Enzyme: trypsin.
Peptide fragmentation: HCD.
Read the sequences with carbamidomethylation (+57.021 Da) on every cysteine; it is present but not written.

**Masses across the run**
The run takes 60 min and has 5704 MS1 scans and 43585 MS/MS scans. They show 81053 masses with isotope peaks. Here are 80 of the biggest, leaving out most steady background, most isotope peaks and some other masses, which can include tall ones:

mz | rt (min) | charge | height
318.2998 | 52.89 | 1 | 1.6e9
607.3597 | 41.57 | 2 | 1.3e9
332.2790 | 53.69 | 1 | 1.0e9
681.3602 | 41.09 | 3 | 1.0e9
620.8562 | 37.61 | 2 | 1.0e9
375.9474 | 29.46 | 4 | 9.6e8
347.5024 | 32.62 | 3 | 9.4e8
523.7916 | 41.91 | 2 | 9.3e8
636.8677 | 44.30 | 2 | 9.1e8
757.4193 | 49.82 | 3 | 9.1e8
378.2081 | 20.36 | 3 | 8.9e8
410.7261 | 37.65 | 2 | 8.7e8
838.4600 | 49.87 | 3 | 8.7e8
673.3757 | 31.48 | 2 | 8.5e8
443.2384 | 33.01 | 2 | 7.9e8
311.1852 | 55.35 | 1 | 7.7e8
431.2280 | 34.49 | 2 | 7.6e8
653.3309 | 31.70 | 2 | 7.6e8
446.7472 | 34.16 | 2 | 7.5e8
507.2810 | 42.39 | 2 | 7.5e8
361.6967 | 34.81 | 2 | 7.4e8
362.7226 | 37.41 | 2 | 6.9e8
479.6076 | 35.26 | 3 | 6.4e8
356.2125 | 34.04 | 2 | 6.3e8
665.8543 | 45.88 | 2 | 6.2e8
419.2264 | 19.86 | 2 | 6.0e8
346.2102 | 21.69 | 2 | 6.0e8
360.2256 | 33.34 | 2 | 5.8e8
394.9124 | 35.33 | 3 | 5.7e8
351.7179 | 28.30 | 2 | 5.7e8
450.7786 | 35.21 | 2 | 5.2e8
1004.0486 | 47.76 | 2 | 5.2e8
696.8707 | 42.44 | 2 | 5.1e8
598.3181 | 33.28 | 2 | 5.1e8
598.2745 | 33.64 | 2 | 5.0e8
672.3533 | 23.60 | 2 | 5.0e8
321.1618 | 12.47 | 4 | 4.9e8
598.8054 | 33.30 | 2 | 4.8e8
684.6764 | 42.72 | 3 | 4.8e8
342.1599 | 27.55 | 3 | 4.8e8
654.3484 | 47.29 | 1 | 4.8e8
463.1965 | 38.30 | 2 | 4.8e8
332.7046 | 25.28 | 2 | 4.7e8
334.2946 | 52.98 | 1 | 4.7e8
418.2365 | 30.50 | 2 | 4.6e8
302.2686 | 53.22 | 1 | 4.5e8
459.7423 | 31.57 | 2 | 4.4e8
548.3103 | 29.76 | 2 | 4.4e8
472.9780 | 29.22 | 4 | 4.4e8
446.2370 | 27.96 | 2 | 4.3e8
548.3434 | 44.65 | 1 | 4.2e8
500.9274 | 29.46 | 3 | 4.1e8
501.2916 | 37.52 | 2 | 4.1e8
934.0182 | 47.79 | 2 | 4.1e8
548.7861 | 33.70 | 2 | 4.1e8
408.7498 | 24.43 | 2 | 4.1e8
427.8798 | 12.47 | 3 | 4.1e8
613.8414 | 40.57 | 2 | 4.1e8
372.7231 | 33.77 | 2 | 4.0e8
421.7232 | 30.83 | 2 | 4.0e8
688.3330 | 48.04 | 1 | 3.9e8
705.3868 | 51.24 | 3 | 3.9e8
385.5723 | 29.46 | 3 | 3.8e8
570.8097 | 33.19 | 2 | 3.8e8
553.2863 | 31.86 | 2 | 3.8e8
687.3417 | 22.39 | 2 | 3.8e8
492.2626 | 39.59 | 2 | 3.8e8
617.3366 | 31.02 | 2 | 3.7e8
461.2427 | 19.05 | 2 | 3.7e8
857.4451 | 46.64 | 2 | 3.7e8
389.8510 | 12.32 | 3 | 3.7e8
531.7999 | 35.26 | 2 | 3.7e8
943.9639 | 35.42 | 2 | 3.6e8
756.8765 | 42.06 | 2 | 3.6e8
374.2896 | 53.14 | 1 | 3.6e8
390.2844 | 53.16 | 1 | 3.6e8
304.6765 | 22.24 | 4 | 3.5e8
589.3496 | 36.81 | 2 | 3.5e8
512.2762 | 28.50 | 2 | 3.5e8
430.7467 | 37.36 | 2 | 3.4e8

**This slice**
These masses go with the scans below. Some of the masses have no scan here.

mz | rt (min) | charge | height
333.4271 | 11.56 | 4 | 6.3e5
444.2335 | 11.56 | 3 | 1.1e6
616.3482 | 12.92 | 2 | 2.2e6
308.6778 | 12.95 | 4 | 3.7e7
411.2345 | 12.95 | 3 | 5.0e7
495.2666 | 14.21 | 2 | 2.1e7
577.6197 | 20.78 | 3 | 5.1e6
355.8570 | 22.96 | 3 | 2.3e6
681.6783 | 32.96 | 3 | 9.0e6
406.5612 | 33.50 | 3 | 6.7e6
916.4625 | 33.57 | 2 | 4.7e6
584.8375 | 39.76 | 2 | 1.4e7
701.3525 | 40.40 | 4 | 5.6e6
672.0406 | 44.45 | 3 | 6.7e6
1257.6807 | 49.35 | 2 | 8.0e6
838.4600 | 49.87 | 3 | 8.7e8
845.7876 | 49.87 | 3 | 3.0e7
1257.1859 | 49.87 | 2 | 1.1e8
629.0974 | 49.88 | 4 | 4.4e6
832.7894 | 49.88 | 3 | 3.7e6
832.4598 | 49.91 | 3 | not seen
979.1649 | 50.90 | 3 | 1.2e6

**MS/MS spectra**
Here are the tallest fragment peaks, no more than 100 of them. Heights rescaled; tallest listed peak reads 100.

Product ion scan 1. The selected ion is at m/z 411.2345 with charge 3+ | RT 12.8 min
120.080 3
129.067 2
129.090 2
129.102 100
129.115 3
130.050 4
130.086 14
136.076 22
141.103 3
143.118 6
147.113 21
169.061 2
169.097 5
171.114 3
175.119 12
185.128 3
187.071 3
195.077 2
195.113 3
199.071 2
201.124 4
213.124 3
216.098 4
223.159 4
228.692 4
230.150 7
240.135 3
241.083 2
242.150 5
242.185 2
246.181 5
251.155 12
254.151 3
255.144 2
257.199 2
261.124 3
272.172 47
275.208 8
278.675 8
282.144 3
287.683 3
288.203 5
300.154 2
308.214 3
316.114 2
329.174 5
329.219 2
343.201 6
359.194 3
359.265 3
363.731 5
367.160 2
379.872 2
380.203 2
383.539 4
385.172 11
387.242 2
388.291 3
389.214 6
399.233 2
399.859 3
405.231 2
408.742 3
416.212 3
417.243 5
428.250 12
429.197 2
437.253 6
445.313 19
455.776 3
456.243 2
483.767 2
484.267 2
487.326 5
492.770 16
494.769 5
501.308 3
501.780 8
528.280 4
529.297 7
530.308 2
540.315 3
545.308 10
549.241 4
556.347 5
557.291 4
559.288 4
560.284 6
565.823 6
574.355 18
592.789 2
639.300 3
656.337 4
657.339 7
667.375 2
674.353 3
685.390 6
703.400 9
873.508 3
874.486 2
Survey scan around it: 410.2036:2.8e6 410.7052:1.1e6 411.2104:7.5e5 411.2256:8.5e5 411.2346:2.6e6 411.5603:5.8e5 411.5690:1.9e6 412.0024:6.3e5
Fragment assignments: y1-H2O (129.102) | y1-NH3 (130.086) | y1 (147.113) | b2-NH3 (213.124) | y4++ (223.159) | b2 (230.150) | y2-H2O (257.199) | y2 (275.208) | y5-H2O++ (278.675) | internal EGL-H2O (282.144) | y5++ (287.683) | internal EGL (300.154) | internal EEG (316.114) | y6-H2O++ (343.201) | b3 (359.194) | y3 (388.291) | prec-H2O+++ (405.231) | y7++ (408.742) | b4 (416.212) | y8-H2O++ (428.250) | internal EGLE (429.197) | y8++ (437.253) | y4 (445.313) | y9-H2O++ (492.770) | y9++ (501.780) | b5 (529.297) | y5-H2O (556.347) | y10++ (565.823) | y5 (574.355) | y6-H2O (685.390) | y6 (703.400) | y8 (873.508)
Best match: TKEGLEEGLKK
Chance of being right: 99%

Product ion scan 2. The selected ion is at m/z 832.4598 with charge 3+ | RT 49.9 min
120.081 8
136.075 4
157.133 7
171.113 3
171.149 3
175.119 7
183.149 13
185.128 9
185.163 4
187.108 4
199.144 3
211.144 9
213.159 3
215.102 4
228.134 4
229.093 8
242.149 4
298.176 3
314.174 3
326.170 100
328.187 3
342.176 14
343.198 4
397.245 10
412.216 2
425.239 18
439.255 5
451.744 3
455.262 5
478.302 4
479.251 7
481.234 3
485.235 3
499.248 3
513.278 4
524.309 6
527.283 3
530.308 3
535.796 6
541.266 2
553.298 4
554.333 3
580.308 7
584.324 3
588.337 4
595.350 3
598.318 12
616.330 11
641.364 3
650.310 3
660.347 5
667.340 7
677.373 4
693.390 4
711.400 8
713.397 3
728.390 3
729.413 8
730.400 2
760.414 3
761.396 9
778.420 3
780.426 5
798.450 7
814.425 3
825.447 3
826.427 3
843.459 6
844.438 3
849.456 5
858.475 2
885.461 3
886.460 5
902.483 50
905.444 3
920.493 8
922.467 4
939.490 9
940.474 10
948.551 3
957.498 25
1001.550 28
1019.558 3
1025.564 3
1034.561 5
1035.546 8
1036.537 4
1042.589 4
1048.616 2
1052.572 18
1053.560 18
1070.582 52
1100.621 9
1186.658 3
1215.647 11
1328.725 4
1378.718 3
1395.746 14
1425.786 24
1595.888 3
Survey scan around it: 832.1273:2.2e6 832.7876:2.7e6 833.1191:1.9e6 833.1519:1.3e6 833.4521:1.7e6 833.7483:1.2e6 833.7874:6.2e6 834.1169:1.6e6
Fragment assignments: -
Best match: none found

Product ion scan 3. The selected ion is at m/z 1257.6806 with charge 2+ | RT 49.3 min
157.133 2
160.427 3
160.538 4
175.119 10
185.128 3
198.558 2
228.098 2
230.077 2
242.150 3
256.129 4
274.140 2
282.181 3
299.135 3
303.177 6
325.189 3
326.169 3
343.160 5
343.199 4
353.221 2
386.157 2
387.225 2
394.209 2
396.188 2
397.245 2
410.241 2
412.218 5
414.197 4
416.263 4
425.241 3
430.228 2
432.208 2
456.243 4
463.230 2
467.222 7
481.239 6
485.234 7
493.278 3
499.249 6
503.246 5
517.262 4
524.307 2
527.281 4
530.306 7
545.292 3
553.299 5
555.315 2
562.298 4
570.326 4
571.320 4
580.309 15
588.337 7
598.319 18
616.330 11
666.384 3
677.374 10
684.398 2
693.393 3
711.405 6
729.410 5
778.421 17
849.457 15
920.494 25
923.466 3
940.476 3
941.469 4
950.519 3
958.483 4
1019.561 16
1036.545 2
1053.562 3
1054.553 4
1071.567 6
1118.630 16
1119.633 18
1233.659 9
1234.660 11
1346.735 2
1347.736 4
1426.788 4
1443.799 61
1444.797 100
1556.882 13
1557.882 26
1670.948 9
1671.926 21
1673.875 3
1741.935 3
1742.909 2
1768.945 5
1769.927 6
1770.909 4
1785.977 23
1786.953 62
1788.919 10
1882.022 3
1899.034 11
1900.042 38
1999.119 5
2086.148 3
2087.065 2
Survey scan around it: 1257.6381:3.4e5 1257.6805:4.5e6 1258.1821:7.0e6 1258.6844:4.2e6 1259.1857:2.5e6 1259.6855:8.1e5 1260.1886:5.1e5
Fragment assignments: a2 (157.133) | y1 (175.119) | b2 (185.128) | internal NN[Deamidated] (230.077) | b3 (242.150) | internal SSV-H2O (256.129) | internal SSV (274.140) | y2 (303.177) | b4-H2O (325.189) | internal N[Deamidated]LP (326.169) | internal INN[Deamidated] (343.160) | b4 (343.199) | internal SSVI (387.225) | b5-H2O (412.218) | y3 (416.263) | internal PLDV (425.241) | b5 (430.228) | internal INN[Deamidated]L (456.243) | b6-H2O (499.249) | b6 (517.262) | internal PLDVV (524.307) | y4 (530.306) | a7 (588.337) | b7-H2O (598.319) | b7 (616.330) | y5 (677.374) | b8-H2O (711.405) | b8 (729.410) | y6 (778.421) | y7 (849.457) | y8 (920.494) | b10-H2O (940.476) | b10 (958.483) | y9 (1019.561) | b11-H2O (1053.562) | b11 (1071.567) | y10 (1118.630) | y10 isotope (1119.633) | y11 (1233.659) | y11 isotope (1234.660) | y12 (1346.735) | y13 (1443.799) | y13 isotope (1444.797) | y14 (1556.882) | y17-NH3 (1882.022) | y17 (1899.034)
Best match: LAGTSSVINN[Deamidated]LPLDVVAATFNLQR
Chance of being right: 80%
Close rivals: LAGTSSVIN[Deamidated]NLPLDVVAATFNLQR (15%)
These differ only in where the modification sits.

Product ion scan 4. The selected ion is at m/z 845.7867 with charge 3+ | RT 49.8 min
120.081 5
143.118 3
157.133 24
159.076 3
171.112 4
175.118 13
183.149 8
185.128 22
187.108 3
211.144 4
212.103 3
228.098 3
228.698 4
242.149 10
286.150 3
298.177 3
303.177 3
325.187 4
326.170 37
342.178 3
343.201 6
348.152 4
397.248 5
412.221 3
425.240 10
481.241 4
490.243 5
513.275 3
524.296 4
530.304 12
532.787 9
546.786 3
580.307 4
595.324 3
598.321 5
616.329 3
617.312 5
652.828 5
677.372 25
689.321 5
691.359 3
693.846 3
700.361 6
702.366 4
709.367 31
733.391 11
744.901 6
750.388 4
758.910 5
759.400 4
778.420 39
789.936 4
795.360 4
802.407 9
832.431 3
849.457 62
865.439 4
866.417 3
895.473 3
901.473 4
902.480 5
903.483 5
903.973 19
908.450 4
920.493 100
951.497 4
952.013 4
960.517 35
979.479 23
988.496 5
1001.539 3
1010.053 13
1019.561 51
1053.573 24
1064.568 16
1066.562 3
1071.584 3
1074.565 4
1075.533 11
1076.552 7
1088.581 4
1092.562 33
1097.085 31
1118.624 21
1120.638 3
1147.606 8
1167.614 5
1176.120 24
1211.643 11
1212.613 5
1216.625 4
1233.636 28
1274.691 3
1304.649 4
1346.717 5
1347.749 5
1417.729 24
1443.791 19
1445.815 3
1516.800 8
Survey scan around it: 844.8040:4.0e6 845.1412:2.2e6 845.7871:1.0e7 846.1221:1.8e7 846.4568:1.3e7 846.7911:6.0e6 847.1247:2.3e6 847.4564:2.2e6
Fragment assignments: -
Best match: not identified

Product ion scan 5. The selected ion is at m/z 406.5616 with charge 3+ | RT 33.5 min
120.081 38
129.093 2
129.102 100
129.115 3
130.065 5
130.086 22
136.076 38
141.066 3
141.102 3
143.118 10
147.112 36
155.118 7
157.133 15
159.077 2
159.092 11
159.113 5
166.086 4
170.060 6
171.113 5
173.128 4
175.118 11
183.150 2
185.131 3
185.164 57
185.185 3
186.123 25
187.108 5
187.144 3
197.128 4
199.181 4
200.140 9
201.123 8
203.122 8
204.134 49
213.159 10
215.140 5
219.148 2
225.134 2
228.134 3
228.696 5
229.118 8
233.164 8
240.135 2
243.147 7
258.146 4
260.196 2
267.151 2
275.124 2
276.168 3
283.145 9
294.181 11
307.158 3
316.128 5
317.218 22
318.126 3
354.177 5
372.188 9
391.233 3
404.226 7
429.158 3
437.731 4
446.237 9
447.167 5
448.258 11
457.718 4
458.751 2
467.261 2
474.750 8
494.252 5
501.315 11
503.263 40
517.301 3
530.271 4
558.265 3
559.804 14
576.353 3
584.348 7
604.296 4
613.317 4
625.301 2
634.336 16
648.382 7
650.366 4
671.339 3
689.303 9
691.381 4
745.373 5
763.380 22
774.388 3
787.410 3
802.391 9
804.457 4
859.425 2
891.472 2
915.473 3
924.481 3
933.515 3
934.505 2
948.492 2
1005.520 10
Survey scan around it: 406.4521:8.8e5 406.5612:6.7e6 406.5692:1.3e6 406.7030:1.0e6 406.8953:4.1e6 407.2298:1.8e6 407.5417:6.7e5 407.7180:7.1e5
Fragment assignments: y1-H2O (129.102) | y1-NH3 (130.086) | internal LG-CO (143.118) | y1 (147.112) | Imm-W (159.092) | y3++ (159.113) | internal LG (171.113) | a2 (185.164) | y2-H2O (186.123) | y2-NH3 (187.108) | y2 (204.134) | b2 (213.159) | b5-H2O++ (219.148) | internal LGG (228.134) | internal KE-H2O (240.135) | internal GGK (243.147) | internal KE (258.146) | internal EW (316.128) | y3 (317.218) | internal WM (318.126) | internal GGKE (372.188) | internal EWM-H2O (429.158) | y7-NH3++ (437.731) | y7++ (446.237) | internal EWM (447.167) | y4 (448.258) | y8++ (474.750) | y9-H2O++ (494.252) | y9++ (503.263) | y10++ (559.804) | y5 (634.336) | y6-H2O (745.373) | y6 (763.380) | y7 (891.472) | y8 (948.492) | y9 (1005.520)
Best match: VLGGKEWMLGK
Chance of being right: 99%

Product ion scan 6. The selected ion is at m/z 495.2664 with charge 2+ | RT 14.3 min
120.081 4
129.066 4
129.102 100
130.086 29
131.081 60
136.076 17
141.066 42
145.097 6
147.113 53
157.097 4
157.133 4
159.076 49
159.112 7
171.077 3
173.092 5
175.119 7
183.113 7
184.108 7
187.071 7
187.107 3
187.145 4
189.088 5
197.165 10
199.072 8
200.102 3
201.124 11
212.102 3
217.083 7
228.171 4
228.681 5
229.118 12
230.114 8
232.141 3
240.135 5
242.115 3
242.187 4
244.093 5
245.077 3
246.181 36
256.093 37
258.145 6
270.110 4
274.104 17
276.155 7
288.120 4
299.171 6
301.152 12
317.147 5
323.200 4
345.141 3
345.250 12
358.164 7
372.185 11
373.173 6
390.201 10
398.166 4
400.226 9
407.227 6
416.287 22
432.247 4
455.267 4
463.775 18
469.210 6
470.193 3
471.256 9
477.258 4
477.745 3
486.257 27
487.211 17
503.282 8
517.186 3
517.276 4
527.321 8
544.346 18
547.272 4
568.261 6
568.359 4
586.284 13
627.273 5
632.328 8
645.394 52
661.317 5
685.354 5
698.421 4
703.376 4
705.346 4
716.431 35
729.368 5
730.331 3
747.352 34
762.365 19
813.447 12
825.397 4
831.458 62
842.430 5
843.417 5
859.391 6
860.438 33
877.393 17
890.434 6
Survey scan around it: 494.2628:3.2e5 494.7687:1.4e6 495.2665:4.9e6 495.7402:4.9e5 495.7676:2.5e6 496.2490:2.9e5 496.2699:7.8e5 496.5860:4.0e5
Fragment assignments: y1-H2O (129.102) | y1-NH3 (130.086) | y1 (147.113) | b2 (242.187) | y2-H2O (258.145) | y2 (276.155) | internal LDE (358.164) | y3-H2O (372.185) | y3-NH3 (373.173) | y3 (390.201) | b4 (486.257) | y4 (503.282) | y5 (632.328) | y6-NH3 (730.331) | y6 (747.352) | b7-NH3 (825.397) | b7 (842.430) | y7-NH3 (843.417) | y7 (860.438)
Best match: KLDELNEK at M+1
Chance of being right: 90%

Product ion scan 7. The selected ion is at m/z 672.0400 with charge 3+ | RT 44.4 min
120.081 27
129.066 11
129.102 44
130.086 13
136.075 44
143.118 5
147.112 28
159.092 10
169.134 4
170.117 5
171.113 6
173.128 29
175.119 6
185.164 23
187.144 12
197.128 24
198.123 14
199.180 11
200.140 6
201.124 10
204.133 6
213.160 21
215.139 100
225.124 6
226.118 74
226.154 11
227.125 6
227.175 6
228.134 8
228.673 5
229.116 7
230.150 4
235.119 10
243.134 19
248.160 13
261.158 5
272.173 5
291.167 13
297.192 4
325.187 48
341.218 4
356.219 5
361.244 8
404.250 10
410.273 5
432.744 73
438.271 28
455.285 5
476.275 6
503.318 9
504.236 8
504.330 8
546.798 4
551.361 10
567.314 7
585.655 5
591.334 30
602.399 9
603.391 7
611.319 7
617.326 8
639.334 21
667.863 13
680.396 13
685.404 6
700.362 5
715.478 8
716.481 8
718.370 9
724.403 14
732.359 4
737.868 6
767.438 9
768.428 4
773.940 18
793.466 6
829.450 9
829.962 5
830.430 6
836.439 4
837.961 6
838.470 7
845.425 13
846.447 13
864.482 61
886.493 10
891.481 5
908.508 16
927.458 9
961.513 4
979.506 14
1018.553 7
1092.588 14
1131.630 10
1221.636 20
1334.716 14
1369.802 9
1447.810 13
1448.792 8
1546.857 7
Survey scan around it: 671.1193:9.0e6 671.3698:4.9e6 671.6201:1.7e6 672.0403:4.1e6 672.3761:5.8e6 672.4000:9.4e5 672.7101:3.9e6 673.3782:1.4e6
Fragment assignments: y1-H2O (129.102) | y1-NH3 (130.086) | Imm-Y (136.075) | y1 (147.112) | internal VL-CO (185.164) | internal PQ-CO (198.123) | internal LI-CO (199.180) | internal QV-CO (200.140) | internal LD-CO (201.124) | internal VL (213.160) | a2 (215.139) | b2-H2O (225.124) | internal PQ (226.118) | internal PK (226.154) | internal PQ isotope (227.125) | internal LI (227.175) | internal QV (228.134) | internal LD (229.116) | y2-H2O (230.150) | b2 (243.134) | y2 (248.160) | internal PQV (325.187) | internal QVL (341.218) | internal LIE (356.219) | y3 (361.244) | y7++ (432.744) | internal IPQV (438.271) | internal VLIE (455.285) | y4 (476.275) | y9++ (546.798) | b5 (567.314) | y15+++ (591.334) | y10++ (611.319) | internal PKYDI (617.326) | y5 (639.334) | y11++ (667.863) | b6 (680.396) | y12++ (724.403) | y13++ (773.940) | y14-NH3++ (829.450) | y14++ (837.961) | y14++ isotope (838.470) | y7 (864.482) | y15++ (886.493) | y8 (979.506) | y9 (1092.588) | y10 (1221.636) | y11 (1334.716) | y12 (1447.810) | y13 (1546.857)
Best match: EIPQVLIELDPKYDITK
Chance of being right: 99%

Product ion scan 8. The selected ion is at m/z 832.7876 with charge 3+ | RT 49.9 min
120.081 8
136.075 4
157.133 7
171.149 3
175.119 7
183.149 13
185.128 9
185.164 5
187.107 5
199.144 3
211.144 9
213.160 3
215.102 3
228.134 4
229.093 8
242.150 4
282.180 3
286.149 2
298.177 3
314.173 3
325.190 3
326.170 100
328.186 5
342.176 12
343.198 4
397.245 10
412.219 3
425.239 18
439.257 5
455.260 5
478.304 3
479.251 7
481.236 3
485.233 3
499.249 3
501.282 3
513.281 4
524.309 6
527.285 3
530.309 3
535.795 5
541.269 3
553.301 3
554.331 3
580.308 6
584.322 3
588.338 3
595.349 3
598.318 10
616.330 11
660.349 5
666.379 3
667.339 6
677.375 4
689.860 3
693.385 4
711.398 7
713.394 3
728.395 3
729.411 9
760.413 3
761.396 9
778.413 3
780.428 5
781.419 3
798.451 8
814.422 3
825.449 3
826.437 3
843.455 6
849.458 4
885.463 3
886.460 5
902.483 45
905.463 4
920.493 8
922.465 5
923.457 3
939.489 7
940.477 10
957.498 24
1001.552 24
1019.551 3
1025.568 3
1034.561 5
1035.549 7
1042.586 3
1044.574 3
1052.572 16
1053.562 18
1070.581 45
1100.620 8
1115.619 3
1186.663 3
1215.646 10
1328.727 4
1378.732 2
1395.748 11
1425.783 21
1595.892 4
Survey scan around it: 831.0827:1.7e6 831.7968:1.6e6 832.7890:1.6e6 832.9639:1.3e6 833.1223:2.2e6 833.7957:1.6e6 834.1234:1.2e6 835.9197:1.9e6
Fragment assignments: -
Best match: unidentified

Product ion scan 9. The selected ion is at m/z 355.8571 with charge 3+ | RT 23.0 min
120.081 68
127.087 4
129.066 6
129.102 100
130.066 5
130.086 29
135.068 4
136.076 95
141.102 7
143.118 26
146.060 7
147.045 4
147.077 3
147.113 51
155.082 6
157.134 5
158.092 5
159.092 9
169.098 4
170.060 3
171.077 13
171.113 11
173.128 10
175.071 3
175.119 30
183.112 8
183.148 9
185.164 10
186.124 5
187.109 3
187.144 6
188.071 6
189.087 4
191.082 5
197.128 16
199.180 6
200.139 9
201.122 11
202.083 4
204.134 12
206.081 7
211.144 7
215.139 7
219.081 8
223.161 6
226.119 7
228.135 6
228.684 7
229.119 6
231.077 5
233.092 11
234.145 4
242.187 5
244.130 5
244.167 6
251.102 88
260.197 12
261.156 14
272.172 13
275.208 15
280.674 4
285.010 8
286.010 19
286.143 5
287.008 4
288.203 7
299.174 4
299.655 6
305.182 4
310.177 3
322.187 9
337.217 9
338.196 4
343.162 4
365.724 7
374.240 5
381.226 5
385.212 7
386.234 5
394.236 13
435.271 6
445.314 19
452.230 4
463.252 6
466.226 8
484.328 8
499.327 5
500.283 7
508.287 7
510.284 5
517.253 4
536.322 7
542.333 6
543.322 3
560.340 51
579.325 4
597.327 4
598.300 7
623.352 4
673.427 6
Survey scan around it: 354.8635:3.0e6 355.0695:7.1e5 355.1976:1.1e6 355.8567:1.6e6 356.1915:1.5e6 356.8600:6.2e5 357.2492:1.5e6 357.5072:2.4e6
Fragment assignments: y1-H2O (129.102) | y1-NH3 (130.086) | Imm-Y (136.076) | y1 (147.113) | y4++ (223.161) | internal GGI (228.135) | a2 (251.102) | y2 (275.208) | y5++ (280.674) | internal GID (286.143) | y6++ (337.217) | internal GGID (343.162) | y7++ (365.724) | y8++ (394.236) | y4 (445.314) | y5-H2O (542.333) | y5 (560.340) | y6 (673.427)
Best match: DYGGIDGLKK
Chance of being right: 99%

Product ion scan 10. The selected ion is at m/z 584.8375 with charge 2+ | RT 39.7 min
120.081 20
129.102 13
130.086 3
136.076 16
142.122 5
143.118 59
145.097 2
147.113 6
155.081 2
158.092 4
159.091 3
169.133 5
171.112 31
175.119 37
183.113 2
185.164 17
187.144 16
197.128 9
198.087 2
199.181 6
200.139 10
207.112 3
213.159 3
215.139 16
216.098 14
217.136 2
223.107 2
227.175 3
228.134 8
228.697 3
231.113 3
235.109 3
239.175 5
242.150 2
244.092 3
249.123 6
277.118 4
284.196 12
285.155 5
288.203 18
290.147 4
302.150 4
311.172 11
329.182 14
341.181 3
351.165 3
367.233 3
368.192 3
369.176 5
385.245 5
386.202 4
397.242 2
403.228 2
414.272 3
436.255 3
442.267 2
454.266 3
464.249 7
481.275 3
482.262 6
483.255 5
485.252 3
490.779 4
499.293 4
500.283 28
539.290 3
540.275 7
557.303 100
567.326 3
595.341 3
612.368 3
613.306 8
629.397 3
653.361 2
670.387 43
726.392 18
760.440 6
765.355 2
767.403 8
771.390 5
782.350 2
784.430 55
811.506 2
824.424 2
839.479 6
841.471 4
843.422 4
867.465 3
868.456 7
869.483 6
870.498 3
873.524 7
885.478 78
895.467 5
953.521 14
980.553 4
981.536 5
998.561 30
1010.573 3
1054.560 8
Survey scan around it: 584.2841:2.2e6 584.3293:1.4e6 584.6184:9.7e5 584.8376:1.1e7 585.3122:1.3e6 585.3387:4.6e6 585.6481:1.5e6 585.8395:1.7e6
Fragment assignments: a2 (143.118) | internal GP (155.081) | y1-NH3 (158.092) | b2 (171.112) | y1 (175.119) | internal LT-CO (187.144) | internal LT-H2O (197.128) | internal TN-H2O (198.087) | internal IL-CO (199.181) | internal NL-CO (200.139) | internal LT (215.139) | internal TN (216.098) | internal IL (227.175) | internal NL (228.134) | b3 (284.196) | internal NLG (285.155) | y2 (290.147) | internal LTN-H2O (311.172) | internal LTN (329.182) | b4-H2O (367.233) | b4 (385.245) | y3-NH3 (386.202) | y3 (403.228) | internal ILTN (442.267) | b5-H2O (481.275) | b5-NH3 (482.262) | y4-NH3 (483.255) | y9-H2O++ (490.779) | y4 (500.283) | y5-H2O (539.290) | y5-NH3 (540.275) | y5 (557.303) | b6-NH3 (595.341) | b6 (612.368) | y6-NH3 (653.361) | y6 (670.387) | y7-NH3 (767.403) | y7 (784.430) | y8-H2O (867.465) | y8-NH3 (868.456) | y8 (885.478) | y9-H2O (980.553) | y9-NH3 (981.536) | y9 (998.561)
Best match: GILTNLGPLDR
Chance of being right: 99%

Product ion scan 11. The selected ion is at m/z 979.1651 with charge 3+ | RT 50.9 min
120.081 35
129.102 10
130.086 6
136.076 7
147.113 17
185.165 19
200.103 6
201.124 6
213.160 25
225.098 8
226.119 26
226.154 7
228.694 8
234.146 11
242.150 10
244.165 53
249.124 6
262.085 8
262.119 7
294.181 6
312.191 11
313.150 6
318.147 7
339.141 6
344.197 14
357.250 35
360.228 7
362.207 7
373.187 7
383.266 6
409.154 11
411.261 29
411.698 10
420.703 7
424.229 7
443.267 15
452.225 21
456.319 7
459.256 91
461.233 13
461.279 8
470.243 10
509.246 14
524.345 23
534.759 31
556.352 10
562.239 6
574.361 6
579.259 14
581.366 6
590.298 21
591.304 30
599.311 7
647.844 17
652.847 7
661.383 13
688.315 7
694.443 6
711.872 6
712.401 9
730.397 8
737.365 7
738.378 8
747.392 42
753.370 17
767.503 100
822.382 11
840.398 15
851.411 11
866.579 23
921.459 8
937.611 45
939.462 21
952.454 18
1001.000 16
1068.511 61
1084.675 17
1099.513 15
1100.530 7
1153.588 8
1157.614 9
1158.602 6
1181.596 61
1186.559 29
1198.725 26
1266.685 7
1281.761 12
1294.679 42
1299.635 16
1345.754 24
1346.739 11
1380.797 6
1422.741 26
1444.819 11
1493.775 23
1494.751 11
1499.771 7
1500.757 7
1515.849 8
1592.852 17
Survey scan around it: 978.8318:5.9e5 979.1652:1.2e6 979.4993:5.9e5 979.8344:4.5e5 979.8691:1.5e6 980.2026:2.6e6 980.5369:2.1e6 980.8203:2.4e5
Fragment assignments: Imm-F (120.081) | y1-H2O (129.102) | y1-NH3 (130.086) | y1 (147.113) | a2 (185.165) | b2 (213.160) | y2 (234.146) | internal SPQ (313.150) | y3-H2O (344.197) | b3 (360.228) | y3 (362.207) | internal PQF (373.187) | b4-H2O (443.267) | y4 (459.256) | b4 (461.279) | b5-H2O (556.352) | b5 (574.361) | y5 (590.298) | y5 isotope (591.304) | b6 (661.383) | internal PSPQFM (688.315) | y6 (737.365) | y7 (851.411) | y8 (952.454) | y9 (1099.513) | b11 (1157.614) | y10 (1186.559) | y11 (1299.635) | y13 (1499.771)
Best match: VIFTLSSPSPQFMSLLSFTNFMPQSK at M+1
Chance of being right: 99%

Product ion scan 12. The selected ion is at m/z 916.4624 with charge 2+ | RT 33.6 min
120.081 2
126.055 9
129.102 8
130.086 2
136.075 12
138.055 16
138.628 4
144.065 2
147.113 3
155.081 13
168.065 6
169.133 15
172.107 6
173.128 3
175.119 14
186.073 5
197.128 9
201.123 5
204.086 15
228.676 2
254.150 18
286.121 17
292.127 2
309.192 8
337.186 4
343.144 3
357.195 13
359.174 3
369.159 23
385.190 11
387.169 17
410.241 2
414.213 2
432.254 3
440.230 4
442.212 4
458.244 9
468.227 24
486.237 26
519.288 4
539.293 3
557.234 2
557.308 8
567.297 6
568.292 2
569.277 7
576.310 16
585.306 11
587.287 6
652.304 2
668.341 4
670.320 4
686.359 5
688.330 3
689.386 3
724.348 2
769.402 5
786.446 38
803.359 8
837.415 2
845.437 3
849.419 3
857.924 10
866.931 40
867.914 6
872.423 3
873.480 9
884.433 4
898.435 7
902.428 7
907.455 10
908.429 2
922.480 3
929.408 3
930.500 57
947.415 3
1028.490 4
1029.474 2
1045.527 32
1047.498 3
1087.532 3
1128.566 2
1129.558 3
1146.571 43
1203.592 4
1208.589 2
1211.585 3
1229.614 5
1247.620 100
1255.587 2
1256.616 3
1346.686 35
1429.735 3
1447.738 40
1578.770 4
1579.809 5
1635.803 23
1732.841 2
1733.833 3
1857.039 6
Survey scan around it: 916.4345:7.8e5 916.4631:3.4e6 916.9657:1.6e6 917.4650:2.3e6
Fragment assignments: internal PG (155.081) | a2 (169.133) | internal TV-CO (173.128) | y1 (175.119) | b2 (197.128) | internal TV (201.123) | b3 (254.150) | internal PGM (286.121) | a4 (357.195) | b4 (385.190) | internal PGMT (387.169) | y4 (432.254) | a5 (458.244) | b5-H2O (468.227) | b5 (486.237) | y5 (519.288) | a6 (557.308) | b6-H2O (567.297) | y6 (576.310) | b6 (585.306) | internal PGMTVT (587.287) | b7-H2O (668.341) | b7 (686.359) | y8 (786.446) | y18-H2O++ (857.924) | y18++ (866.931) | y9 (873.480) | b9 (902.428) | prec-H2O++ (907.455) | y10 (930.500) | y11 (1045.527) | y12-H2O (1128.566) | y12 (1146.571) | y13-H2O (1229.614) | y13 (1247.620) | b13 (1256.616) | y14 (1346.686) | y15-H2O (1429.735) | y15 (1447.738) | y16 (1578.770) | y17 (1635.803) | y18 (1732.841) | y18 isotope (1733.833)
Best match: VPGMTVTTDGSPIGSGTVR
Chance of being right: 99%

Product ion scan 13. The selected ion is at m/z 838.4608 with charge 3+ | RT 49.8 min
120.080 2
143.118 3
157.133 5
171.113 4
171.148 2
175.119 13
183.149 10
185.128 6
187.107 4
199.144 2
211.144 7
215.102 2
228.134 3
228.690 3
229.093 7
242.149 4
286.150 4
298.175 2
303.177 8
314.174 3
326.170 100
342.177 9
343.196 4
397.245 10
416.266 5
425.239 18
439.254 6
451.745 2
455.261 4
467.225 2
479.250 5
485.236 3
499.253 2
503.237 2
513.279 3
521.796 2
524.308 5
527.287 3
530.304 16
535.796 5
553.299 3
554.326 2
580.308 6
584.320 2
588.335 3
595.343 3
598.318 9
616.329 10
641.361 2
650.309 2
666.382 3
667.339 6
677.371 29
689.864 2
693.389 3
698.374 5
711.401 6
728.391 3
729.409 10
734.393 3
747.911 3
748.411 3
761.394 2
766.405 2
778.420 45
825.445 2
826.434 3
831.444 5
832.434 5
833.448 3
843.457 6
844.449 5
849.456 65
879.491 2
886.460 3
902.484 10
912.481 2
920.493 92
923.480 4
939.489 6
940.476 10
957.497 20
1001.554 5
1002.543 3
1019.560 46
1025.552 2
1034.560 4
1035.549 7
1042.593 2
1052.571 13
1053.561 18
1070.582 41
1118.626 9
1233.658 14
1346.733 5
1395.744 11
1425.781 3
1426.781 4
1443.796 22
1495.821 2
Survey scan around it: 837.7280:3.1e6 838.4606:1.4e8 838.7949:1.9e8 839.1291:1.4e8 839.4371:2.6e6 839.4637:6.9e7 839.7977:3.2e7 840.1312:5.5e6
Fragment assignments: Imm-F (120.080) | internal VA-CO (143.118) | a2 (157.133) | internal VA (171.113) | internal VV-CO (171.148) | y1 (175.119) | internal LP-CO (183.149) | b2 (185.128) | internal SV (187.107) | internal VV (199.144) | internal LP (211.144) | internal DV (215.102) | internal IN (228.134) | internal NN (229.093) | b3 (242.149) | y2-NH3 (286.150) | y2 (303.177) | internal PLD (326.170) | internal INN (342.177) | b4 (343.196) | internal PLDV (425.239) | internal LPLD (439.254) | y8-H2O++ (451.745) | internal INNL (455.261) | b6-H2O (499.253) | y4-NH3 (513.279) | internal PLDVV (524.308) | y4 (530.304) | a7 (588.335) | internal PLDVVA (595.343) | b7-H2O (598.318) | b7 (616.329) | y5 (677.371) | b8-H2O (711.401) | b8 (729.409) | y6-NH3 (761.394) | y6 (778.420) | b9-H2O (825.445) | b9-NH3 (826.434) | y7-H2O (831.444) | y7-NH3 (832.434) | b9 (843.457) | y7 (849.456) | y8-H2O (902.484) | y8 (920.493) | b10-H2O (939.489) | b10-NH3 (940.476) | b10 (957.497) | y9-H2O (1001.554) | y9-NH3 (1002.543) | y9 (1019.560) | a11 (1042.593) | b11-H2O (1052.571) | b11-NH3 (1053.561) | b11 (1070.582) | y10 (1118.626) | y11 (1233.658) | y12 (1346.733) | b14 (1395.744) | y13-H2O (1425.781) | y13-H2O isotope (1426.781) | y13 (1443.796)
Best match: LAGTSSVINNLPLDVVAATFNLQR
Chance of being right: 99%

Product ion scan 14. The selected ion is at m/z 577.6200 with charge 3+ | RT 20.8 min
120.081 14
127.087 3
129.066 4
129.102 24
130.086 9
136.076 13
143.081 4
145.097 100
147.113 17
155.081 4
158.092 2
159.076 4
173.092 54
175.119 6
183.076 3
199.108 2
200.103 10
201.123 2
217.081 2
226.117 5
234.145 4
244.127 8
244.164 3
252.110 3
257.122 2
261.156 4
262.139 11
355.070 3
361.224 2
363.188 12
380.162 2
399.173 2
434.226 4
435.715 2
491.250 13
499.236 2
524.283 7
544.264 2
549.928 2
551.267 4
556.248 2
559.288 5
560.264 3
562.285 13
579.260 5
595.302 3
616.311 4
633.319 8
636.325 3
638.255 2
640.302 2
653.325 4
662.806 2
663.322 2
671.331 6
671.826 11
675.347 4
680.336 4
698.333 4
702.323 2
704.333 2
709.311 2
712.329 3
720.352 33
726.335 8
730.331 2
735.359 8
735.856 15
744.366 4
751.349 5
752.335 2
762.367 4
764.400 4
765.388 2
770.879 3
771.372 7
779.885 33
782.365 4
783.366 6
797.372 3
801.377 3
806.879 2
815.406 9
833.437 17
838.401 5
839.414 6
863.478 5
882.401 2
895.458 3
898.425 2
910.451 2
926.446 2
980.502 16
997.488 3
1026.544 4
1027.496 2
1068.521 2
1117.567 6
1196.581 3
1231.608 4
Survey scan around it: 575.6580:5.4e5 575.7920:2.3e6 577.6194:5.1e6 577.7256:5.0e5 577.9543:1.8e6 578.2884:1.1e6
Fragment assignments: Imm-F (120.081) | internal AG (129.066) | y1-H2O (129.102) | y1-NH3 (130.086) | internal AA (143.081) | a2 (145.097) | y1 (147.113) | b2-H2O (155.081) | internal SA (159.076) | b2 (173.092) | internal AQ (200.103) | internal IS (201.123) | internal TD (217.081) | b3-H2O (226.117) | b3 (244.127) | internal NH (252.110) | internal QQ (257.122) | y2 (262.139) | y3 (363.188) | y4 (434.226) | y5 (491.250) | y11++ (559.288) | y6 (562.285) | y12++ (616.311) | y7 (633.319) | y13-H2O++ (671.331) | y13-NH3++ (671.826) | y13++ (680.336) | y8 (720.352) | b15++ (735.359) | y14-NH3++ (735.856) | y14++ (744.366) | b7 (751.349) | y15-H2O++ (770.879) | y15-NH3++ (771.372) | y15++ (779.885) | y16++ (815.406) | y9 (833.437) | b8 (898.425) | y10 (980.502) | y11 (1117.567) | y12 (1231.608)
Best match: TAAQQNHFISAAGATDK
Chance of being right: 99%

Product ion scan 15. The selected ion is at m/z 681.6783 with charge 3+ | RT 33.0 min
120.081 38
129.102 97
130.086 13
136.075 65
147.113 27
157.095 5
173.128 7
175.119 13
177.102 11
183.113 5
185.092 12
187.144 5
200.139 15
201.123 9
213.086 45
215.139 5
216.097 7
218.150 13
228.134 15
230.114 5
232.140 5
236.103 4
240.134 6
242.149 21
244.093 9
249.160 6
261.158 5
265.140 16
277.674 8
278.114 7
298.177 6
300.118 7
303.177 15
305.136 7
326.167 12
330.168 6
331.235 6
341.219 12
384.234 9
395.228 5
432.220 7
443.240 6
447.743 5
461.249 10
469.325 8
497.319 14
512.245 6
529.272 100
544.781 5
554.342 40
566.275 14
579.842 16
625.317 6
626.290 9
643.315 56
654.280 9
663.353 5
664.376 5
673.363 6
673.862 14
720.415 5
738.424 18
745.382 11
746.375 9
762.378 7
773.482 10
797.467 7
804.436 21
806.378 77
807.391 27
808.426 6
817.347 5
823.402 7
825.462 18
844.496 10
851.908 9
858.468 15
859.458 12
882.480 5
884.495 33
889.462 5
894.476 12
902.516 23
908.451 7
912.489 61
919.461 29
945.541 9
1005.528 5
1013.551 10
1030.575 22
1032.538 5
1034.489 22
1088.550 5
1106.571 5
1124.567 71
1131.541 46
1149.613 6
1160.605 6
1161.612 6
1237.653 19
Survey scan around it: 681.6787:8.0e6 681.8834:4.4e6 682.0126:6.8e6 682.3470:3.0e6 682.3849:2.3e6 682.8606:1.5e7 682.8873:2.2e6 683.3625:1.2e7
Fragment assignments: Imm-Y (136.075) | internal PS-CO (157.095) | y1 (175.119) | internal PS (185.092) | internal LN-CO (200.139) | internal PD (213.086) | internal LN (228.134) | y2 (232.140) | b4++ (249.160) | y5++ (265.140) | b5++ (277.674) | internal YN (278.114) | internal SPD (300.118) | y3 (303.177) | internal LNI (341.219) | b3 (384.234) | y4 (432.220) | b9-H2O++ (447.743) | a4 (469.325) | b4 (497.319) | y5-NH3 (512.245) | y5 (529.272) | b5 (554.342) | y10++ (566.275) | y6-NH3 (626.290) | y6 (643.315) | b7-H2O (720.415) | b7 (738.424) | y7 (806.378) | b8-NH3 (808.426) | b8 (825.462) | a9 (884.495) | b9-H2O (894.476) | b9 (912.489) | y8 (919.461) | y9 (1034.489) | b11 (1124.567) | y10 (1131.541) | b12 (1237.653)
Best match: RLNIGPSSSPDIYNPEAGR
Chance of being right: 99%

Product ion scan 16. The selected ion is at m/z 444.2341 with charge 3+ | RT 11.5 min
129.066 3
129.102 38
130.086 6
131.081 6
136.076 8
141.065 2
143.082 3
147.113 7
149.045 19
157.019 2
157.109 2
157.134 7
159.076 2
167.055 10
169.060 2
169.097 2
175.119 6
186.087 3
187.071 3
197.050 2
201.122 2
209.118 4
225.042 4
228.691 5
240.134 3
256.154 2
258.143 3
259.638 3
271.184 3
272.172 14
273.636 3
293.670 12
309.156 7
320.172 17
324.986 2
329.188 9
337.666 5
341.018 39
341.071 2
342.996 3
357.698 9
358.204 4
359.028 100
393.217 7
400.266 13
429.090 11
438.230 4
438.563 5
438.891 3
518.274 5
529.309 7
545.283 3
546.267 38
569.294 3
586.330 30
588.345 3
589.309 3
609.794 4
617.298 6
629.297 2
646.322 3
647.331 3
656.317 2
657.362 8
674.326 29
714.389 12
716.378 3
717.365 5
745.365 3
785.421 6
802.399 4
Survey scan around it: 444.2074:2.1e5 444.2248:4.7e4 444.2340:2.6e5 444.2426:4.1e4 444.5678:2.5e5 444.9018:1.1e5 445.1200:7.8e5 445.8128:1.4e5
Fragment assignments: internal AG (129.066) | Imm-Y (136.076) | y1-H2O (157.109) | internal GE-CO (159.076) | internal GE-H2O (169.060) | y1 (175.119) | internal GAG (186.087) | internal GE (187.071) | b3++ (209.118) | internal EK-H2O (240.134) | y4-H2O++ (256.154) | internal EK (258.143) | y2 (272.172) | b4++ (273.636) | y5++ (293.670) | b5++ (309.156) | b2 (320.172) | y6++ (329.188) | b6++ (337.666) | y7++ (357.698) | y8++ (393.217) | y3 (400.266) | prec-H2O+++ (438.230) | prec-NH3+++ (438.563) | a4 (518.274) | y4 (529.309) | b4 (546.267) | y5 (586.330) | a5 (589.309) | b5 (617.298) | b6-H2O (656.317) | y6 (657.362) | b6 (674.326) | y7 (714.389) | a7 (717.365) | b7 (745.365) | y8 (785.421)
Best match: RYPEAGAGEKPR
Chance of being right: 99%

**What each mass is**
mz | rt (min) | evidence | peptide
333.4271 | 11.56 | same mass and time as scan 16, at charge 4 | RYPEAGAGEKPR
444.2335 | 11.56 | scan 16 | RYPEAGAGEKPR
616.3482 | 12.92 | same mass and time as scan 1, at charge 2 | TKEGLEEGLKK
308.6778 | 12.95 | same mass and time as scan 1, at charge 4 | TKEGLEEGLKK
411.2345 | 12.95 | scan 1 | TKEGLEEGLKK
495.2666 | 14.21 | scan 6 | KLDELNEK at M+1
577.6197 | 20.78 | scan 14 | TAAQQNHFISAAGATDK
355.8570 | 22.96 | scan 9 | DYGGIDGLKK
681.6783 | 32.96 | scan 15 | RLNIGPSSSPDIYNPEAGR
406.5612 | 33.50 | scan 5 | VLGGKEWMLGK
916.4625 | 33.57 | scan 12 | VPGMTVTTDGSPIGSGTVR
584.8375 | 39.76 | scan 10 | GILTNLGPLDR
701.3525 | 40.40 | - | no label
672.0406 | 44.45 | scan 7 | EIPQVLIELDPKYDITK
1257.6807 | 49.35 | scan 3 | LAGTSSVINN[Deamidated]LPLDVVAATFNLQR (site uncertain)
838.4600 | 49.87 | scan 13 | LAGTSSVINNLPLDVVAATFNLQR
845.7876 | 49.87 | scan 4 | no label
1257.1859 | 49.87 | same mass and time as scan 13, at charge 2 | LAGTSSVINNLPLDVVAATFNLQR
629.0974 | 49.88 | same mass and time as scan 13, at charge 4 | LAGTSSVINNLPLDVVAATFNLQR
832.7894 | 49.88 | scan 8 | no label
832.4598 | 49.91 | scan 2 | no label
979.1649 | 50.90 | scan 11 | VIFTLSSPSPQFMSLLSFTNFMPQSK at M+1